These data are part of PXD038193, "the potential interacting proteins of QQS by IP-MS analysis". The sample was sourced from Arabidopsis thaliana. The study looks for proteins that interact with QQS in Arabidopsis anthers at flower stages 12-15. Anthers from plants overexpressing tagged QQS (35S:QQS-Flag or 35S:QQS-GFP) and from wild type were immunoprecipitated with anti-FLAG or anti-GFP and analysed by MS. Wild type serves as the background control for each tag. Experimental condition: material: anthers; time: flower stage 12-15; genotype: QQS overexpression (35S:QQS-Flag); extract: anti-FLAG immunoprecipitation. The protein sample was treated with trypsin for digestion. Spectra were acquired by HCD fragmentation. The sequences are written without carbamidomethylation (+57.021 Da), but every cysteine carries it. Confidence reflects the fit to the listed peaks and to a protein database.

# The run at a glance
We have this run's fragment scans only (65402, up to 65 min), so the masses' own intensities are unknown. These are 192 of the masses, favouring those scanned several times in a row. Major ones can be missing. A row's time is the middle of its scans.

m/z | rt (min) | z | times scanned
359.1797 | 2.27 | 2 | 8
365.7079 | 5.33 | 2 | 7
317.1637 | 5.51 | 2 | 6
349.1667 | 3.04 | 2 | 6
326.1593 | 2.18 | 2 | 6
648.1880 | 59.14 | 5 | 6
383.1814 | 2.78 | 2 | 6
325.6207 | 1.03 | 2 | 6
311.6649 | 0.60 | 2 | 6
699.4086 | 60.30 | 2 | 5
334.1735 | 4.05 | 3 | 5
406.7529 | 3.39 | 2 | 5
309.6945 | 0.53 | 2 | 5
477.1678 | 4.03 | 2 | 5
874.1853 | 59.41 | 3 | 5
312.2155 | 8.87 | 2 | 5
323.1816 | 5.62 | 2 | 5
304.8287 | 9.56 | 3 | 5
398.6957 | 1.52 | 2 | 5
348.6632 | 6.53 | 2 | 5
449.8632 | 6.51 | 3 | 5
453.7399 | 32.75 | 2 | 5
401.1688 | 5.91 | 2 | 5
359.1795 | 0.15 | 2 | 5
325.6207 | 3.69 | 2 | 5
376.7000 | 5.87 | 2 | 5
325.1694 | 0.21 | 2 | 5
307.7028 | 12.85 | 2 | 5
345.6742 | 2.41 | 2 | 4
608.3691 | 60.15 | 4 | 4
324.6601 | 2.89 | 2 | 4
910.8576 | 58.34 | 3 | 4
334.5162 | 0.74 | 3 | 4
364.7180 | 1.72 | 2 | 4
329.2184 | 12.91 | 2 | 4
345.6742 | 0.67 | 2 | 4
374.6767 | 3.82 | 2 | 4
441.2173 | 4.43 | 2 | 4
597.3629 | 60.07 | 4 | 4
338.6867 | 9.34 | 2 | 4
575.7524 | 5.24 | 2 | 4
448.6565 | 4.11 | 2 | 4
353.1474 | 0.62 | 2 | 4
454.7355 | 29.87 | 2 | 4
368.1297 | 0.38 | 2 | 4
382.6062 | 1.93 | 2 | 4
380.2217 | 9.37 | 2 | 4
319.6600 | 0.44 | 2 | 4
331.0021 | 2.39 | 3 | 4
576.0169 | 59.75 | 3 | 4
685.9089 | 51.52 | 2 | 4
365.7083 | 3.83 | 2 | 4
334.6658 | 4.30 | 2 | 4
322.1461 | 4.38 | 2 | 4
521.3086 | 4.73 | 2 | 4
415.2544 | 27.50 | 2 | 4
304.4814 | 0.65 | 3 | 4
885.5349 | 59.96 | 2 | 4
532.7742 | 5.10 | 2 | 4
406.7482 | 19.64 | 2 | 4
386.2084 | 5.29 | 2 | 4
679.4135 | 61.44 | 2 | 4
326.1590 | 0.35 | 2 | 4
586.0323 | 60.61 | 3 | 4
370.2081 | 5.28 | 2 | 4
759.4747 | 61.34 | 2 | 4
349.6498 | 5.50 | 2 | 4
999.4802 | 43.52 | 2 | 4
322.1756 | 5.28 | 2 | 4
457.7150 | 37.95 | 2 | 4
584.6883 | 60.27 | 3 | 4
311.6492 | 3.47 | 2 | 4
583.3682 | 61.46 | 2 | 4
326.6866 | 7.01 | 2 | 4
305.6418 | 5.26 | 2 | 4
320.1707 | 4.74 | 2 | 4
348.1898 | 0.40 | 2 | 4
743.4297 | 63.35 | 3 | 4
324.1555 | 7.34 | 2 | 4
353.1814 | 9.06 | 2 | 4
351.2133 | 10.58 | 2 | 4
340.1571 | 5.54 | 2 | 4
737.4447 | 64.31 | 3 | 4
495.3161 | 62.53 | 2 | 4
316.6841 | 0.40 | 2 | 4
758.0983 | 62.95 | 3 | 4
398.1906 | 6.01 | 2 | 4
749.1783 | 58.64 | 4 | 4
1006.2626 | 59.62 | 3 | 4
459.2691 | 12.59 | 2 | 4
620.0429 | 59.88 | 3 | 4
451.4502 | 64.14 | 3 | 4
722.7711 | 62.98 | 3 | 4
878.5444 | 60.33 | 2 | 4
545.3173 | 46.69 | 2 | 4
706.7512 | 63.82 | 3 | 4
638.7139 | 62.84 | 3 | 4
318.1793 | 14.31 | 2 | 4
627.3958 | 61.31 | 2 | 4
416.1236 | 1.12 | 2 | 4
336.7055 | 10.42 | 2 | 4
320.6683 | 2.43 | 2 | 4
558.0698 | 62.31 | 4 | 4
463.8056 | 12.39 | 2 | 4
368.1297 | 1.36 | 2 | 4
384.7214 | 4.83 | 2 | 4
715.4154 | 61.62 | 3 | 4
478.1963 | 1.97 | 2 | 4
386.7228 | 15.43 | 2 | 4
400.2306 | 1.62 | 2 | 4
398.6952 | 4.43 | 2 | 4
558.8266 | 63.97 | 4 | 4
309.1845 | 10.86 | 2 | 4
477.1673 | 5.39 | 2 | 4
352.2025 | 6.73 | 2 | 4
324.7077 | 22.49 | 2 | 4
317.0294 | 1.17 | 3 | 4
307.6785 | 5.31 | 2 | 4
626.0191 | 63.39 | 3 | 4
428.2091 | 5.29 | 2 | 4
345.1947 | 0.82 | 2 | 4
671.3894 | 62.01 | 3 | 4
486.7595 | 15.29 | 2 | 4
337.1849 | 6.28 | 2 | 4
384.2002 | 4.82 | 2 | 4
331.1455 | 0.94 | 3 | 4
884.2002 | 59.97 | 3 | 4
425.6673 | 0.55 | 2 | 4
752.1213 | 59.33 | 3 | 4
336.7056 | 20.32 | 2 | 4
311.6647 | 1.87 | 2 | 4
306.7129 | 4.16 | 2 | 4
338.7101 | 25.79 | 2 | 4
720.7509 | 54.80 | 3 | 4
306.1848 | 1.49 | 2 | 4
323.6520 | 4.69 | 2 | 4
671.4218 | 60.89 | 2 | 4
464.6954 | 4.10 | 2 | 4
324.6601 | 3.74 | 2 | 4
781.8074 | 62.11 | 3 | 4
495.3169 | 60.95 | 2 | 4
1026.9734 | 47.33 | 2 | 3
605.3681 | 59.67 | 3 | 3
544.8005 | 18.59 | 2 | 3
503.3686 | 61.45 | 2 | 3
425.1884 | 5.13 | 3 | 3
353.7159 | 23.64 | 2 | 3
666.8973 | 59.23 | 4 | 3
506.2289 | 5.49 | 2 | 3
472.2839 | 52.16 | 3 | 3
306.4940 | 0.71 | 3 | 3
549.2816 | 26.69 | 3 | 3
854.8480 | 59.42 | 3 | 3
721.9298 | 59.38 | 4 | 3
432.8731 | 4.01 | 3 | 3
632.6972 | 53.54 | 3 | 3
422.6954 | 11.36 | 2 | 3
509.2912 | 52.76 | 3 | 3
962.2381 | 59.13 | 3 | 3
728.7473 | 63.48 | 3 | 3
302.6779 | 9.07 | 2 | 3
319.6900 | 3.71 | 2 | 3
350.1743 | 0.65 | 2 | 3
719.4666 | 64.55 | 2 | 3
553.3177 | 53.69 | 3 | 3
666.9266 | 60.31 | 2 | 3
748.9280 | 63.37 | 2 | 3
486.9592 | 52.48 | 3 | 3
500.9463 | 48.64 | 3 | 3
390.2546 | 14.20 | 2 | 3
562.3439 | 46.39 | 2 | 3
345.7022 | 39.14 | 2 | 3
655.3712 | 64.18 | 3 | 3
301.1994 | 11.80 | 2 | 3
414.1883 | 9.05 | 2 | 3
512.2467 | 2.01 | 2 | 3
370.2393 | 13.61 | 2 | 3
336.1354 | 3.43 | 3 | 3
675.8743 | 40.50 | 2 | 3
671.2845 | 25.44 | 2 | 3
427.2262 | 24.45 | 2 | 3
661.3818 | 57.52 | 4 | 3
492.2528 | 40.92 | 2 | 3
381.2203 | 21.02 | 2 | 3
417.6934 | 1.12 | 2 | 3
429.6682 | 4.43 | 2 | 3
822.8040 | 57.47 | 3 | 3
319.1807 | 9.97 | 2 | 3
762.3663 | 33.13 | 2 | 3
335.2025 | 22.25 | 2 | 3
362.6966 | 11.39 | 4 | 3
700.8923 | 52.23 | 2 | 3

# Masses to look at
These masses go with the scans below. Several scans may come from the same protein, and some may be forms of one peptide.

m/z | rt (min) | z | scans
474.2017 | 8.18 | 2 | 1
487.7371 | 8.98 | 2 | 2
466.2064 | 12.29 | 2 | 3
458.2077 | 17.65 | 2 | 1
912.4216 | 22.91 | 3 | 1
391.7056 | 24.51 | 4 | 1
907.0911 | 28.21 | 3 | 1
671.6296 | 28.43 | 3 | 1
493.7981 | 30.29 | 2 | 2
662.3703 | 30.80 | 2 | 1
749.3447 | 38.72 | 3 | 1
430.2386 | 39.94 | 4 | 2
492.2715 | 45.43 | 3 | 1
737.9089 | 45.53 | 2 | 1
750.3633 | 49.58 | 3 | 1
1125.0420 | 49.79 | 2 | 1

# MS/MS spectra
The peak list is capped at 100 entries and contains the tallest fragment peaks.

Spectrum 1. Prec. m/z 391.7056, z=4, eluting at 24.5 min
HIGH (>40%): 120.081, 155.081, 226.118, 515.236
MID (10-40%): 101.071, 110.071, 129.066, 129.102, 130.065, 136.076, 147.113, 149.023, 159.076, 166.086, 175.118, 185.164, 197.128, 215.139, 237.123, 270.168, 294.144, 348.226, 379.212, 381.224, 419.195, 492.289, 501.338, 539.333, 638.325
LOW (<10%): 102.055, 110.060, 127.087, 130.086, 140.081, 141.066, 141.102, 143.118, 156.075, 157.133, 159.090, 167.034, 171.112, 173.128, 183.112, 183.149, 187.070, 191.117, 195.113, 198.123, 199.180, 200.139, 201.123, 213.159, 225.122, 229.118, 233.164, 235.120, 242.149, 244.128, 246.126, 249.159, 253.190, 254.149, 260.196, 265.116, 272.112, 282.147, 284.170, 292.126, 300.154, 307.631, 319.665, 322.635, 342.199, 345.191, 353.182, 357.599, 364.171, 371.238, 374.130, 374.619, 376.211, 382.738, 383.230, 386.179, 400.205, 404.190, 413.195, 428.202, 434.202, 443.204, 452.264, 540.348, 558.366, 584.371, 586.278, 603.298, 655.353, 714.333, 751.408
Fragment assignments:
147.113 → y1 +K
284.170 → y2 +H
381.224 → y3 +P
191.117 → y3++
452.264 → y4 +A
638.325 → y6 +GE
319.665 → y6++
751.408 → y7 +L
376.211 → y7++
400.205 → b3 +RGW
515.236 → b4 +D
586.278 → b5 +A
714.333 → b6 +Q
129.102 → y1-H2O
130.086 → y1-NH3
282.147 → y5-H2O++
101.071 → immonium Q
102.055 → immonium E
110.071 → immonium H
159.090 → immonium W
Putative peptide: RGWDAQVLGEAPHK
P(correct): 0.99
Protein: Probable 2,3-bisphosphoglycerate-independent phosphoglycerate mutase 2 (PGM2, Q9M9K1) (or a close relative)

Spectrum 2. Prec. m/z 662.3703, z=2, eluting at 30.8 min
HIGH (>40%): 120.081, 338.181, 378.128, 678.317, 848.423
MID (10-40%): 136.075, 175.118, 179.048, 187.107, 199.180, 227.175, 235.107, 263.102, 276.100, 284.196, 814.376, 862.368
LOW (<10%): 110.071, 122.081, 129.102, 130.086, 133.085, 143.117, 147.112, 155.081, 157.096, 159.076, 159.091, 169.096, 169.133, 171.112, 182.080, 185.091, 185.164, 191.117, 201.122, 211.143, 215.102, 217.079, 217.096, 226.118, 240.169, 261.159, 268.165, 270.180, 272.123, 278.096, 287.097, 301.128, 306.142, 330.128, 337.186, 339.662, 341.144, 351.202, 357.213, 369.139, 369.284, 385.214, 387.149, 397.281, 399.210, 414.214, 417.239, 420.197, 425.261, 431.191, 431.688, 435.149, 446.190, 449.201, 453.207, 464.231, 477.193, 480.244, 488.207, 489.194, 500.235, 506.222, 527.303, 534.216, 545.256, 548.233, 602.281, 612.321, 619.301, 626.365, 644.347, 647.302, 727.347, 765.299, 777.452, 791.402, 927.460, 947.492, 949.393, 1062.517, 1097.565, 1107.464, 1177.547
Fragment assignments:
175.118 → y1 +R
399.210 → y3 +HS
612.321 → y6 +GGV
727.347 → y7 +D
814.376 → y8 +S
927.460 → y9 +L
464.231 → y9++
1097.565 → y11 +GL
227.175 → b2 +LI
284.196 → b3 +G
397.281 → b4 +L
199.180 → a2
369.284 → a4
110.071 → immonium H
Putative peptide: LIGLLSDGGVHSR
P(correct): 0.85
Protein: Probable 2,3-bisphosphoglycerate-independent phosphoglycerate mutase 2 (PGM2, Q9M9K1)

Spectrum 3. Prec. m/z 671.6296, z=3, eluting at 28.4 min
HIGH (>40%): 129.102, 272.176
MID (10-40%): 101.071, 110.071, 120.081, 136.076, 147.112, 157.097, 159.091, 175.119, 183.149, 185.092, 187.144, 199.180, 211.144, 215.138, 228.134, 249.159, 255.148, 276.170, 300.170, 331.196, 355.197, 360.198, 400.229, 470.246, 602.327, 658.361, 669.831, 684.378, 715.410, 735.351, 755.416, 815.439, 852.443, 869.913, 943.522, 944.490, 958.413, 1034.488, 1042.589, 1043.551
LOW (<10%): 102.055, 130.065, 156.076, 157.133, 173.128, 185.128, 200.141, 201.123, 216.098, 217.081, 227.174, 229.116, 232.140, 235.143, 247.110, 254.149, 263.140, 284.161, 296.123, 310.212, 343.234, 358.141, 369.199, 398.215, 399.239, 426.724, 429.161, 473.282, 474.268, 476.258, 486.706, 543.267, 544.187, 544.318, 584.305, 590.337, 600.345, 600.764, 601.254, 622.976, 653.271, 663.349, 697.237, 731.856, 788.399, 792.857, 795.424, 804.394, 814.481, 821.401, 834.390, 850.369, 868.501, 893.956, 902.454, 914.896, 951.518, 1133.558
Fragment assignments:
175.119 → y1 +R
232.140 → y2 +G
360.198 → y4 +GA
473.282 → y5 +L
544.318 → y6 +A
658.361 → y7 +N
795.424 → y8 +H
398.215 → y8++
852.443 → y9 +G
426.724 → y9++
951.518 → y10 +V
476.258 → y10++
669.831 → y14++
735.351 → y15++ +M
792.857 → y16++ +D
850.369 → y17++ +D
914.896 → y18++ +E
958.413 → y19++ +S
185.092 → b2 +PS
429.161 → b4 +ED
544.187 → b5 +D
296.123 → b3-H2O
157.097 → a2
102.055 → immonium E
110.071 → immonium H
Putative peptide: PSEDDMGNSEVGHNALGAGR
P(correct): 0.99
Protein: Probable 2,3-bisphosphoglycerate-independent phosphoglycerate mutase 2 (PGM2, Q9M9K1) (or a close relative)

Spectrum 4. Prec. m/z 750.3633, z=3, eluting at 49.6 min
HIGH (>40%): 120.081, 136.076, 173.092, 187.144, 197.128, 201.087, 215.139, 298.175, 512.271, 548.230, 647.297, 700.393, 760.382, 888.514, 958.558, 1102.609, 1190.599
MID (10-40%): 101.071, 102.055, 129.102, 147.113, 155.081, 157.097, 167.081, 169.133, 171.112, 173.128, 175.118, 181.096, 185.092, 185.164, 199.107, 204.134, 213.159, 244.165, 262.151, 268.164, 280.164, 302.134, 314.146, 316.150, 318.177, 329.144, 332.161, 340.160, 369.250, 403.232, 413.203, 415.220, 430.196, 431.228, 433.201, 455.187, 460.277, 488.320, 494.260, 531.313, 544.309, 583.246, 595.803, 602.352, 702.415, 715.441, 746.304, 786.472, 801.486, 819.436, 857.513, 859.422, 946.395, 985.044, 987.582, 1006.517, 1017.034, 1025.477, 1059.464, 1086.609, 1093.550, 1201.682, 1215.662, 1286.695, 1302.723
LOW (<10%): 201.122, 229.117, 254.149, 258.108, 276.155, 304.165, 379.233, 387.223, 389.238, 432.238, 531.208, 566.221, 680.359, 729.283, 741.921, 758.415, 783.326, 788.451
Fragment assignments:
147.113 → y1 +K
204.134 → y2 +G
318.177 → y3 +N
433.201 → y4 +D
548.230 → y5 +D
647.297 → y6 +V
760.382 → y7 +I
1006.517 → y9 +FV
1093.550 → y10 +S
1190.599 → y11 +P
595.803 → y11++
201.087 → b2 +AE
783.326 → b8
946.395 → b9 +Y
1059.464 → b10 +L
129.102 → y1-H2O
531.208 → y5-NH3
173.092 → a2
332.161 → internal-PSF
340.160 → internal-PGAN
431.228 → internal-PSFV
455.187 → internal-PGAND
544.309 → internal-PSFVI
583.246 → internal-PGANDQ
101.071 → immonium Q
102.055 → immonium E
120.081 → immonium F
136.076 → immonium Y
Putative peptide: AEPGANDQYLPSFVIVDDNGK
P(correct): 0.99
Protein: Probable 2,3-bisphosphoglycerate-independent phosphoglycerate mutase 2 (PGM2, Q9M9K1)
Probable co-eluting peptide: VPTVDVSVVDLTVR (2+), giving y1 175.118, b2 197.128, b3 298.175, y4 488.320, b5 512.271, y6 702.415, y7 801.486, y8 888.514, y9 987.582, y10 1102.609, y11 1201.682, y12 1302.723

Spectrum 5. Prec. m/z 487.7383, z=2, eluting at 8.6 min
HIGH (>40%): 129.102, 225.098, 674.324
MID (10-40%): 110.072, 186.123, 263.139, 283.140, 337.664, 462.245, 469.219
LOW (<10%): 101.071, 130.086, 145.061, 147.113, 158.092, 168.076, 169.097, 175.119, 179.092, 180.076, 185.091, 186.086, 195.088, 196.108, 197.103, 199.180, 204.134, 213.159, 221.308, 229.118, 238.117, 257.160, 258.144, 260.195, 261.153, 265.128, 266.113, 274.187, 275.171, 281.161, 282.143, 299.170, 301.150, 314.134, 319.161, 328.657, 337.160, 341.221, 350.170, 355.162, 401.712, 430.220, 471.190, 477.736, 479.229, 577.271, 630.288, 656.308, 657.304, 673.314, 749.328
Fragment assignments:
175.119 → y1 +R
462.245 → y3 +TW
577.271 → y4 +D
674.324 → y5 +P
337.664 → y5++
401.712 → y6++ +K
430.220 → y7++ +G
301.150 → b3 +DGK
158.092 → y1-NH3
656.308 → y5-H2O
657.304 → y5-NH3
328.657 → y5-H2O++
283.140 → b3-H2O
145.061 → a2
479.229 → precursor-NH3++
314.134 → internal-PDT
Putative peptide: DGKPDTWR
P(correct): 0.99
Protein: Probable 2,3-bisphosphoglycerate-independent phosphoglycerate mutase 2 (PGM2, Q9M9K1)

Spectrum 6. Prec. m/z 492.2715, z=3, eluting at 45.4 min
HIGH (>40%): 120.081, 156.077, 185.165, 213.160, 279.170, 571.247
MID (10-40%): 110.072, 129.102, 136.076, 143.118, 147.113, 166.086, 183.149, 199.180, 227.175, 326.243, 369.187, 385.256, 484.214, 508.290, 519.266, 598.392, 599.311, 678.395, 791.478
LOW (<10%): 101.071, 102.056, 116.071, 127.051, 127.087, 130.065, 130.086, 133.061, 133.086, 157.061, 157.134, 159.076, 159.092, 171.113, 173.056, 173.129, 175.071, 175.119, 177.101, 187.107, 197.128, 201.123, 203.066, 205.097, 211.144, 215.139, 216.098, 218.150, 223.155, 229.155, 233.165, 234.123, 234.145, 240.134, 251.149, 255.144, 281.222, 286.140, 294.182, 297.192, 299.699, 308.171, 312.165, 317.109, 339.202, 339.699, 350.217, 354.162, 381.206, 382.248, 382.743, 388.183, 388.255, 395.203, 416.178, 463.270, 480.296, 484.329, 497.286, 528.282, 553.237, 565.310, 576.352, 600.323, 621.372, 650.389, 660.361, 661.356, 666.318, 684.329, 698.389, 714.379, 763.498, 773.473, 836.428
Fragment assignments:
156.077 → y1 +H
255.144 → y2 +V
312.165 → y3 +G
369.187 → y4 +G
484.214 → y5 +D
571.247 → y6 +S
684.329 → y7 +L
159.076 → b2 +GT
395.203 → b4 +VH
508.290 → b5 +L
621.372 → b6 +I
678.395 → b7 +G
339.699 → b7++
791.478 → b8 +L
660.361 → b14++
553.237 → y6-H2O
666.318 → y7-H2O
836.428 → y9-H2O
600.323 → y12-H2O++
240.134 → b3-H2O
773.473 → b8-H2O
317.109 → internal-SDGG
350.217 → internal-VHL
110.072 → immonium H
Putative peptide: GTVHLIGLLSDGGVH
P(correct): 0.99
Protein: Probable 2,3-bisphosphoglycerate-independent phosphoglycerate mutase 2 (PGM2, Q9M9K1)

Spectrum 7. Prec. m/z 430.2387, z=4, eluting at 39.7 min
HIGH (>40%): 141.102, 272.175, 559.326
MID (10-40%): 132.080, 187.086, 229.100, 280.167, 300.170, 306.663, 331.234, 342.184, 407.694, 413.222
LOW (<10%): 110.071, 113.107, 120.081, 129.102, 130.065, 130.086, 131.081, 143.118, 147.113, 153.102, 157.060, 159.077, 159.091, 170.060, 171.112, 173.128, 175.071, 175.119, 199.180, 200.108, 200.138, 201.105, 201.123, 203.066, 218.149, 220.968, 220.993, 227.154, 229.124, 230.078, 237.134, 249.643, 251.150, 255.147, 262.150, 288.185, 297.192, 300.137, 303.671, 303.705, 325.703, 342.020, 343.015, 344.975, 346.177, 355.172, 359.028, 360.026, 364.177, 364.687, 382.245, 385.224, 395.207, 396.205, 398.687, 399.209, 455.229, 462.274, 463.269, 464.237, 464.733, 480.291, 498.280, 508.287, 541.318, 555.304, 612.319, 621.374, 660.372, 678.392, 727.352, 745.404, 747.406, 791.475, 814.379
Against scan 6, the neutral mass is about 243.13 Da heavier. The peaks in common include that scan's b2, b4, b5, b6, b7, b8 and b14++. Moved by the same mass: scan 6's y1 to 399.209 (y3 here), y2 to 498.280 (y4 here), y3 to 555.304 (y5 here), y4 to 612.319 (y6 here), y5 to 727.352 (y7 here).
Fragment assignments:
175.119 → y1 +R
262.150 → y2 +S
399.209 → y3 +H
200.108 → y3++
498.280 → y4 +V
249.643 → y4++
555.304 → y5 +G
612.319 → y6 +G
306.663 → y6++
727.352 → y7 +D
364.177 → y7++
814.379 → y8 +S
407.694 → y8++
464.237 → y9++ +L
159.077 → b2 +GT
395.207 → b4 +VH
508.287 → b5 +L
621.374 → b6 +I
678.392 → b7 +G
791.475 → b8 +L
660.372 → b14++
355.172 → y7-H2O++
398.687 → y8-H2O++
455.229 → y9-H2O++
131.081 → a2
480.291 → a5
110.071 → immonium H
Putative peptide: GTVHLIGLLSDGGVHSR
P(correct): 0.99
Protein: Probable 2,3-bisphosphoglycerate-independent phosphoglycerate mutase 2 (PGM2, Q9M9K1)

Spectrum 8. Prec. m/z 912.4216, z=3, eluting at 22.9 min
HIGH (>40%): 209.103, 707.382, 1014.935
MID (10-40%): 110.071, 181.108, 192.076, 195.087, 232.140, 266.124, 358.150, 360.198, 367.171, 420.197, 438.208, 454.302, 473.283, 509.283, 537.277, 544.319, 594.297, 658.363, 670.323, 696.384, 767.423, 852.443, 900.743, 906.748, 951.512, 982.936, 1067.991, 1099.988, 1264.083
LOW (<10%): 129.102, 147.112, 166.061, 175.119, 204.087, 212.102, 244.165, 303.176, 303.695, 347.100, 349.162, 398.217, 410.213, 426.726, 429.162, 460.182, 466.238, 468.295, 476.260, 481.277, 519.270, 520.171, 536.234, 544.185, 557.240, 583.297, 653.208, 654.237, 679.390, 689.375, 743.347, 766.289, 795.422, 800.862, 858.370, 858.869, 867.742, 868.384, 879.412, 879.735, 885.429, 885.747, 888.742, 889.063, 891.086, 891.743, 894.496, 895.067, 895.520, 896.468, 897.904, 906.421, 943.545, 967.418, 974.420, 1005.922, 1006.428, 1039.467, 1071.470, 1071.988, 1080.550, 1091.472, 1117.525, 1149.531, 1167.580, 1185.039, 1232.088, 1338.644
Compared with scan 3, the neutral mass is about 722.38 Da heavier. Recurring here: scan 3's y6, y7, y8, y8++, y9, y9++, y10 and y10++.
Fragment assignments:
175.119 → y1 +R
232.140 → y2 +G
303.176 → y3 +A
360.198 → y4 +G
473.283 → y5 +L
544.319 → y6 +A
658.363 → y7 +N
795.422 → y8 +H
398.217 → y8++
852.443 → y9 +G
426.726 → y9++
951.512 → y10 +V
476.260 → y10++
1080.550 → y11 +E
1167.580 → y12 +S
1338.644 → y14 +GN
743.347 → y15++ +M[+15.9949]
800.862 → y16++ +D
858.370 → y17++ +D
1014.935 → y20++ +PSE
1071.470 → y21++ +L
1099.988 → y22++ +G
1149.531 → y23++ +V
1185.039 → y24++ +A
1264.083 → y26++ +GT
888.742 → y27+++ +H
209.103 → b2 +AH
266.124 → b3 +G
367.171 → b4 +T
438.208 → b5 +A
537.277 → b6 +V
594.297 → b7 +G
707.382 → b8 +L
982.936 → y20-CH4SO++
1005.922 → y20-H2O++
1006.428 → y20-NH3++
1067.991 → y22-CH4SO++
1091.472 → y22-NH3++
349.162 → b4-H2O
420.197 → b5-H2O
519.270 → b6-H2O
689.375 → b8-H2O
1117.525 → b12-H2O
181.108 → a2
410.213 → a5
509.283 → a6
679.390 → a8
891.086 → precursor-CH4SO+++
906.421 → precursor-H2O+++
906.748 → precursor-NH3+++
195.087 → internal-HG
429.162 → internal-PSED
544.185 → internal-PSEDD
110.071 → immonium H
858.869 → y17++ M+1
Putative peptide: AHGTAVGLPSEDDM[+15.9949]GNSEVGHNALGAGR
P(correct): 0.99
Protein: Probable 2,3-bisphosphoglycerate-independent phosphoglycerate mutase 2 (PGM2, Q9M9K1) (or a close relative)

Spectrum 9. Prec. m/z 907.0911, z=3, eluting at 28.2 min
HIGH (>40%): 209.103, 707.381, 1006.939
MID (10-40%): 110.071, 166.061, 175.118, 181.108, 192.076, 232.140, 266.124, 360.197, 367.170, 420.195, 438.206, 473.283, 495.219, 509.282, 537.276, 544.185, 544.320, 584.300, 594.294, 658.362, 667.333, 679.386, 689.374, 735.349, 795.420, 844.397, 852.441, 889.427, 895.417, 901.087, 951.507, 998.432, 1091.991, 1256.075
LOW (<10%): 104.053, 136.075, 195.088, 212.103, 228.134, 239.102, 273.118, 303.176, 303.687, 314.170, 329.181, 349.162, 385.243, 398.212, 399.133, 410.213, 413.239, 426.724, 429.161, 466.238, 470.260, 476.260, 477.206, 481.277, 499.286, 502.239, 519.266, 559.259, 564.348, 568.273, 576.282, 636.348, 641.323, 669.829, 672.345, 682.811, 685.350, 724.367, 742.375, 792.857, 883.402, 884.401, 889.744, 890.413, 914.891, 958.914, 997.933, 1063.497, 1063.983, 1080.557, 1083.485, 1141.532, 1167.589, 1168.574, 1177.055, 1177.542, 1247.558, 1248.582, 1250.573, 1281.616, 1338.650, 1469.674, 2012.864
Compared with scan 8, the neutral mass is about 15.99 Da lighter. Recurring here: scan 8's y8++, y9, y9++, y10, y10++, y11, y12 and y14. Moved by the same mass, divided by the ion's charge: scan 8's y15++ to 735.349, y16++ to 792.857, y20++ to 1006.939, y22++ to 1091.991, y23++ to 1141.532.
Fragment assignments:
175.118 → y1 +R
232.140 → y2 +G
303.176 → y3 +A
360.197 → y4 +G
473.283 → y5 +L
544.320 → y6 +A
658.362 → y7 +N
795.420 → y8 +H
398.212 → y8++
852.441 → y9 +G
426.724 → y9++
951.507 → y10 +V
476.260 → y10++
1080.557 → y11 +E
1167.589 → y12 +S
584.300 → y12++
1281.616 → y13 +N
641.323 → y13++
1338.650 → y14 +G
669.829 → y14++
1469.674 → y15 +M
735.349 → y15++
792.857 → y16++ +D
914.891 → y18++ +ED
2012.864 → y20 +PS
1006.939 → y20++
1091.991 → y22++ +GL
1141.532 → y23++ +V
1177.055 → y24++ +A
1256.075 → y26++ +GT
883.402 → y27+++ +H
209.103 → b2 +AH
266.124 → b3 +G
367.170 → b4 +T
438.206 → b5 +A
537.276 → b6 +V
594.294 → b7 +G
707.381 → b8 +L
568.273 → b12++
1250.573 → b13 +D
997.933 → y20-H2O++
998.432 → y20-NH3++
1083.485 → y22-NH3++
1247.558 → y26-NH3++
349.162 → b4-H2O
420.195 → b5-H2O
519.266 → b6-H2O
576.282 → b7-H2O
689.374 → b8-H2O
559.259 → b12-H2O++
181.108 → a2
410.213 → a5
509.282 → a6
679.386 → a8
901.087 → precursor-H2O+++
195.088 → internal-HG
228.134 → internal-AVG
329.181 → internal-GTAV
429.161 → internal-PSED
544.185 → internal-PSEDD
104.053 → immonium M
110.071 → immonium H
Putative peptide: AHGTAVGLPSEDDMGNSEVGHNALGAGR
P(correct): 0.99
Protein: Probable 2,3-bisphosphoglycerate-independent phosphoglycerate mutase 2 (PGM2, Q9M9K1) (or a close relative)

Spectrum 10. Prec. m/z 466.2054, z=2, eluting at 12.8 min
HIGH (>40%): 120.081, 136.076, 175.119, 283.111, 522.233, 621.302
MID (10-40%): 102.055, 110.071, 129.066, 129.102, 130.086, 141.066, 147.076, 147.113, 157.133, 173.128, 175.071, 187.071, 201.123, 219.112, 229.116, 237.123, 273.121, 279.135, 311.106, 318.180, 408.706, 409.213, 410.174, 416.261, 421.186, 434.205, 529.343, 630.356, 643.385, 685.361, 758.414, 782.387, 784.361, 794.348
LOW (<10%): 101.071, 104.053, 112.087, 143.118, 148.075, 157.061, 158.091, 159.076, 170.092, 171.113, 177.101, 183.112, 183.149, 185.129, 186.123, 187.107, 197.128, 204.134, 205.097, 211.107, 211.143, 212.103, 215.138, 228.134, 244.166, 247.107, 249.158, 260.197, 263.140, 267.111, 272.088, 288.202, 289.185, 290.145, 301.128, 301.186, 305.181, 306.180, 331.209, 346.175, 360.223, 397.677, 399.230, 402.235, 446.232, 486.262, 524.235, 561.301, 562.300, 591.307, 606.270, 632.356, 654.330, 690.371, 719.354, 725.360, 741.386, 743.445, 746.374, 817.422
Fragment assignments:
175.119 → y1 +R
290.145 → y2 +D
421.186 → y3 +M
522.233 → y4 +T
621.302 → y5 +V
784.361 → y6 +Y
311.106 → b2 +M[+15.9949]Y
410.174 → b3 +V
158.091 → y1-NH3
273.121 → y2-NH3
247.107 → b2-CH4SO
346.175 → b3-CH4SO
283.111 → a2
434.205 → precursor-CH4SO++
104.053 → immonium M
112.087 → immonium R-NH3
136.076 → immonium Y
Putative peptide: M[+15.9949]YVTMDR
P(correct): 0.99
Protein: Probable 2,3-bisphosphoglycerate-independent phosphoglycerate mutase 2 (PGM2, Q9M9K1)
Probable co-eluting peptide: SSDNLQLR (2+), giving b2 175.071, y2 288.202, y3 416.261, y4 529.343, y5 643.385, y6 758.414

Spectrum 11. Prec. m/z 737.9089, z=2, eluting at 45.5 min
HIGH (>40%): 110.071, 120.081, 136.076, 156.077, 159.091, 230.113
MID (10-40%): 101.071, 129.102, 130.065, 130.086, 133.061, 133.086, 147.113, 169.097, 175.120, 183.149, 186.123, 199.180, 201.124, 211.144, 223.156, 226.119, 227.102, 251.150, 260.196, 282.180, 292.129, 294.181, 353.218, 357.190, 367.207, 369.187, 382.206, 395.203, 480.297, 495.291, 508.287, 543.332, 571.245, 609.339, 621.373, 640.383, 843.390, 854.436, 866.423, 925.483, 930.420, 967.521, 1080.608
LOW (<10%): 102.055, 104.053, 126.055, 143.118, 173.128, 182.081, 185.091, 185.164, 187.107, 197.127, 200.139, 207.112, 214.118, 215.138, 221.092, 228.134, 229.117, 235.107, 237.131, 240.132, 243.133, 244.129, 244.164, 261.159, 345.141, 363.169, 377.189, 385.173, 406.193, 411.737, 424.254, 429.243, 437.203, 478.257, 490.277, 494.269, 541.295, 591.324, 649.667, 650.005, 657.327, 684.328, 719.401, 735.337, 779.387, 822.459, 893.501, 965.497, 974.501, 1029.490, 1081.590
The same neutral mass as scan 6, in a different charge state and at about the same time. Shared peaks include that scan's b4, b5, b6, y1, y4, y6 and y7.
Fragment assignments:
156.077 → y1 +H
369.187 → y4 +GGV
571.245 → y6 +SD
684.328 → y7 +L
854.436 → y9 +GL
967.521 → y10 +I
1080.608 → y11 +L
609.339 → y12++ +H
395.203 → b4
508.287 → b5 +L
621.373 → b6 +I
240.132 → b3-H2O
377.189 → b4-H2O
490.277 → b5-H2O
367.207 → a4
214.118 → internal-GGV
110.071 → immonium H
Putative peptide: GTVHLIGLLSDGGVH
P(correct): 0.90
Protein: Probable 2,3-bisphosphoglycerate-independent phosphoglycerate mutase 2 (PGM2, Q9M9K1)

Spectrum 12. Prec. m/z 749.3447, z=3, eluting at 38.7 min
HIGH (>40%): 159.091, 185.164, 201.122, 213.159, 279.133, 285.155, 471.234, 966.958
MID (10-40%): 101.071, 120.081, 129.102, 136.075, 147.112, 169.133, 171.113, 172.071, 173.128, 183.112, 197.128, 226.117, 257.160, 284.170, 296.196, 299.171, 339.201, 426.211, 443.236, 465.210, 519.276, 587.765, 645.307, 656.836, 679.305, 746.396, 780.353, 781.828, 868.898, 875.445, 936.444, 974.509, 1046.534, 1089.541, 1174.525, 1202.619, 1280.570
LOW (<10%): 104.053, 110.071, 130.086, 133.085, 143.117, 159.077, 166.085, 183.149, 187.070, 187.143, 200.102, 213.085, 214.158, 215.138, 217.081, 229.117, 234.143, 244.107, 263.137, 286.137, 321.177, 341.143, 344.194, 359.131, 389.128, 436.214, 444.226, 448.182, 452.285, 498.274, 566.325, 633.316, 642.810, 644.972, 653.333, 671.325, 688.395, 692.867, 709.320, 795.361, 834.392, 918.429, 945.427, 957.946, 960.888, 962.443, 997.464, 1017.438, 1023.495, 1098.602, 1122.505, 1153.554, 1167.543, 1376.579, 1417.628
Fragment assignments:
147.112 → y1 +K
284.170 → y2 +H
671.325 → y5 +NCI
834.392 → y6 +Y
962.443 → y7 +Q
1174.525 → y9 +PD
587.765 → y9++
1376.579 → y11 +SD
781.828 → y13++ +GE
960.888 → y16++ +DGW
1017.438 → y17++ +L
213.159 → b2 +IV
129.102 → y1-H2O
130.086 → y1-NH3
945.427 → y7-NH3
185.164 → a2
286.137 → internal-LDG
341.143 → internal-PDQ
359.131 → internal-DGW
389.128 → internal-GESD
101.071 → immonium Q
110.071 → immonium H
136.075 → immonium Y
159.091 → immonium W
Putative peptide: IVLDGWGESDPDQYNCIHK
P(correct): 0.99
Protein: Probable 2,3-bisphosphoglycerate-independent phosphoglycerate mutase 2 (PGM2, Q9M9K1)

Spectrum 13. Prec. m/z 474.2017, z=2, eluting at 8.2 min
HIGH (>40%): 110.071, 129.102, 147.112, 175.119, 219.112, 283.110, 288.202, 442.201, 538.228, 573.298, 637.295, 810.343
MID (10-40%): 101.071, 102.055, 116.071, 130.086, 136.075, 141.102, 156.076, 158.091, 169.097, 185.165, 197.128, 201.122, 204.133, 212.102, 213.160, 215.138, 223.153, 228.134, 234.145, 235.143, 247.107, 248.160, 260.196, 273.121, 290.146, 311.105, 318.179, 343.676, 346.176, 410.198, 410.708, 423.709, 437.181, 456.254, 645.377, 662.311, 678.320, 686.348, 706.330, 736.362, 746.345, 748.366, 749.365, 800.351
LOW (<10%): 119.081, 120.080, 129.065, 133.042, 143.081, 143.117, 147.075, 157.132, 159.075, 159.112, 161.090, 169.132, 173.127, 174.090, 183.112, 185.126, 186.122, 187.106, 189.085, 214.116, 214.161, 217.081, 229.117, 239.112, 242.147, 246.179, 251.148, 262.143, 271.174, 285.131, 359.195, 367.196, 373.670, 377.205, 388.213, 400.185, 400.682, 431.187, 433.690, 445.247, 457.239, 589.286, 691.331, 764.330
Against scan 10, the neutral mass is about 15.99 Da heavier. The peaks in common include scan 10's b2, y1 and y2. Shifted by that mass: that scan's y3 to 437.181, y4 to 538.228, y5 to 637.295, y6 to 800.351.
Fragment assignments:
175.119 → y1 +R
290.146 → y2 +D
437.181 → y3 +M[+15.9949]
538.228 → y4 +T
637.295 → y5 +V
800.351 → y6 +Y
400.682 → y6++
311.105 → b2 +M[+15.9949]Y
158.091 → y1-NH3
273.121 → y2-NH3
573.298 → y5-CH4SO
736.362 → y6-CH4SO
247.107 → b2-CH4SO
346.176 → b3-CH4SO
283.110 → a2
442.201 → precursor-CH4SO++
136.075 → immonium Y
Putative peptide: M[+15.9949]YVTM[+15.9949]DR
P(correct): 0.99
Protein: Probable 2,3-bisphosphoglycerate-independent phosphoglycerate mutase 2 (PGM2, Q9M9K1)

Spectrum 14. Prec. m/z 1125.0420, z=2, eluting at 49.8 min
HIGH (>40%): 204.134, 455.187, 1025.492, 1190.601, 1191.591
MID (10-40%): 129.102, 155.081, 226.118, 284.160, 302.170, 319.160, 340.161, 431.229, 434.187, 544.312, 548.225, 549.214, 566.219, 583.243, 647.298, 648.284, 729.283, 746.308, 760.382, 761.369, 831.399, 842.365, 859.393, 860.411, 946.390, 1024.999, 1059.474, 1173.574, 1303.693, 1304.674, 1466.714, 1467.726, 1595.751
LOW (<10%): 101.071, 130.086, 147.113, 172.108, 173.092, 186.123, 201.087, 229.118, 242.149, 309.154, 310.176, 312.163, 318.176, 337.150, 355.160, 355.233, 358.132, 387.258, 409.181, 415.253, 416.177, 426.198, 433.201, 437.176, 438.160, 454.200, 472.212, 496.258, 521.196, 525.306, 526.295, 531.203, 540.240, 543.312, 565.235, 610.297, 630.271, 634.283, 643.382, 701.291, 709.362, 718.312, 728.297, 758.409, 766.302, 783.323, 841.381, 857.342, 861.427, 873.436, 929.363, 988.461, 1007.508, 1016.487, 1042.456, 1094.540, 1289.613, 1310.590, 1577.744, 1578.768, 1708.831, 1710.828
Same neutral mass as scan 4, at another charge and at about the same time. Shared peaks include scan 4's y1, y2, y3, y4, y5, y6, y7 and y11.
Fragment assignments:
147.113 → y1 +K
204.134 → y2 +G
318.176 → y3 +N
433.201 → y4 +D
548.225 → y5 +D
647.298 → y6 +V
760.382 → y7 +I
1190.601 → y11
1303.693 → y12 +L
1024.999 → y19++
201.087 → b2 +AE
355.160 → b4 +PG
426.198 → b5 +A
540.240 → b6 +N
783.323 → b8 +DQ
946.390 → b9 +Y
1059.474 → b10 +L
129.102 → y1-H2O
130.086 → y1-NH3
186.123 → y2-H2O
416.177 → y4-NH3
531.203 → y5-NH3
630.271 → y6-NH3
1173.574 → y11-NH3
1016.487 → y19-NH3++
337.150 → b4-H2O
766.302 → b8-NH3
929.363 → b9-NH3
173.092 → a2
226.118 → internal-PGA
340.161 → internal-PGAN
431.229 → internal-PSFV
455.187 → internal-PGAND
521.196 → internal-NDQY
544.312 → internal-PSFVI
583.243 → internal-PGANDQ
643.382 → internal-PSFVIV
101.071 → immonium Q
Putative peptide: AEPGANDQYLPSFVIVDDNGK
P(correct): 0.99
Protein: Probable 2,3-bisphosphoglycerate-independent phosphoglycerate mutase 2 (PGM2, Q9M9K1)

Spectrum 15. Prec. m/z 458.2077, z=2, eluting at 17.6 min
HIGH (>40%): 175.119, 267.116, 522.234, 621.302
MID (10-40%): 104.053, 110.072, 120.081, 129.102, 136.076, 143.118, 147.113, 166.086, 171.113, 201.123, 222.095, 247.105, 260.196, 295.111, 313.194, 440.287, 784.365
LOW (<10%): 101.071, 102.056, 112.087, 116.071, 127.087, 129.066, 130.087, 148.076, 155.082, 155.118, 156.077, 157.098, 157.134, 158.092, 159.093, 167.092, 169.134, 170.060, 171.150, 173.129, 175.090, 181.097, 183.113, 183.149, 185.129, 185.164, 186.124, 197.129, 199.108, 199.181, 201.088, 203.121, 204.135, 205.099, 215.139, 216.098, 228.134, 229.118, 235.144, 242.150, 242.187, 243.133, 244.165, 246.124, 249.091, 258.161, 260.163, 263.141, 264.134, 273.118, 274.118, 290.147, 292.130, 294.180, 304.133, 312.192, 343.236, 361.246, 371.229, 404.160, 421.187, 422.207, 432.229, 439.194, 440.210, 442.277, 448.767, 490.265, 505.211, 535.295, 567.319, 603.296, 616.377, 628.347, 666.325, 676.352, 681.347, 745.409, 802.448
Relative to scan 10, the neutral mass is about 16.00 Da lighter. Recurring here: that scan's y1, y2, y3, y4, y5 and y6. Shifted by that mass: scan 10's b2 to 295.111.
Fragment assignments:
175.119 → y1 +R
290.147 → y2 +D
421.187 → y3 +M
522.234 → y4 +T
621.302 → y5 +V
784.365 → y6 +Y
295.111 → b2 +MY
158.092 → y1-NH3
273.118 → y2-NH3
404.160 → y3-NH3
505.211 → y4-NH3
603.296 → y5-H2O
267.116 → a2
173.129 → internal-VT-CO
183.113 → internal-VT-H2O
201.123 → internal-VT
235.144 → internal-YV-CO
263.141 → internal-YV
104.053 → immonium M
112.087 → immonium R-NH3
136.076 → immonium Y
Putative peptide: MYVTMDR
P(correct): 0.99
Protein: Probable 2,3-bisphosphoglycerate-independent phosphoglycerate mutase 2 (PGM2, Q9M9K1)

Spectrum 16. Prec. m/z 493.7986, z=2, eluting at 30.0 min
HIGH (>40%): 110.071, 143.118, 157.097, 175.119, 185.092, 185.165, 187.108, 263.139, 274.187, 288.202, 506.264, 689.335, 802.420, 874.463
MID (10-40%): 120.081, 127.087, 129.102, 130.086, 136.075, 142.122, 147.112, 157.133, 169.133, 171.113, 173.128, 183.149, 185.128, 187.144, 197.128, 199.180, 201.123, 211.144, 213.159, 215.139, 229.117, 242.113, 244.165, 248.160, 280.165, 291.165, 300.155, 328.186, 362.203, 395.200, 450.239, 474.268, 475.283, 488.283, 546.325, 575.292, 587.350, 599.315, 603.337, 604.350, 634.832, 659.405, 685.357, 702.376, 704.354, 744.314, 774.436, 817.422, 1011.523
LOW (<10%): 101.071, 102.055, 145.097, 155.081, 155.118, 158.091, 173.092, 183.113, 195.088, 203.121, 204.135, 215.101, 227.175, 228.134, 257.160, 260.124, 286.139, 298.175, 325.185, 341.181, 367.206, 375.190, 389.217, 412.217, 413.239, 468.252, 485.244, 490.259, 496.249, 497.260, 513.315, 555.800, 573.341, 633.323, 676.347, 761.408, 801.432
Fragment assignments:
147.112 → y1 +K
204.135 → y2 +G
291.165 → y3 +S
362.203 → y4 +A
475.283 → y5 +L
546.325 → y6 +A
659.405 → y7 +L
774.436 → y8 +D
213.159 → b2 +LV
328.186 → b3 +D
129.102 → y1-H2O
130.086 → y1-NH3
187.108 → y2-NH3
185.165 → a2
Putative peptide: LVDLALASGK
P(correct): 0.90
Protein: Probable 2,3-bisphosphoglycerate-independent phosphoglycerate mutase 2 (PGM2, Q9M9K1)

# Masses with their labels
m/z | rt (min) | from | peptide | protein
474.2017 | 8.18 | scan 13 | M[+15.9949]YVTM[+15.9949]DR | PGM2
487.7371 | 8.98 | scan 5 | DGKPDTWR | PGM2
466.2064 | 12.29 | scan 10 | M[+15.9949]YVTMDR | PGM2
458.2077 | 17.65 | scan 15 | MYVTMDR | PGM2
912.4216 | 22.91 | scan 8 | AHGTAVGLPSEDDM[+15.9949]GNSEVGHNALGAGR | PGM2 (or a close relative)
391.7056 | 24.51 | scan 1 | RGWDAQVLGEAPHK | PGM2 (or a close relative)
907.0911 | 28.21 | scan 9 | AHGTAVGLPSEDDMGNSEVGHNALGAGR | PGM2 (or a close relative)
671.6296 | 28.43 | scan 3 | PSEDDMGNSEVGHNALGAGR | PGM2 (or a close relative)
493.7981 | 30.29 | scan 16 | LVDLALASGK | PGM2
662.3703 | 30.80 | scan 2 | LIGLLSDGGVHSR | PGM2
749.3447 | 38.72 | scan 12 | IVLDGWGESDPDQYNCIHK | PGM2
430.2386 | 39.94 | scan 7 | GTVHLIGLLSDGGVHSR | PGM2
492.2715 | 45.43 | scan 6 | GTVHLIGLLSDGGVH | PGM2
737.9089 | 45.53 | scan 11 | GTVHLIGLLSDGGVH | PGM2
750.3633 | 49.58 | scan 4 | AEPGANDQYLPSFVIVDDNGK | PGM2
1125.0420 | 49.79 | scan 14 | AEPGANDQYLPSFVIVDDNGK | PGM2

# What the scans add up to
- Scans 1, 2, 3, 4, 5, 6, 7, 8, 9, 10, 11, 12, 13, 14, 15 and 16: 11 peptides of Probable 2,3-bisphosphoglycerate-independent phosphoglycerate mutase 2 (PGM2, Q9M9K1). These scans cover residues 26-44, 55-62, 66-93, 101-110, 127-143, 208-214, 224-237 and 250-270 of its 560 residues. 3 of the peptides could also come from a close relative.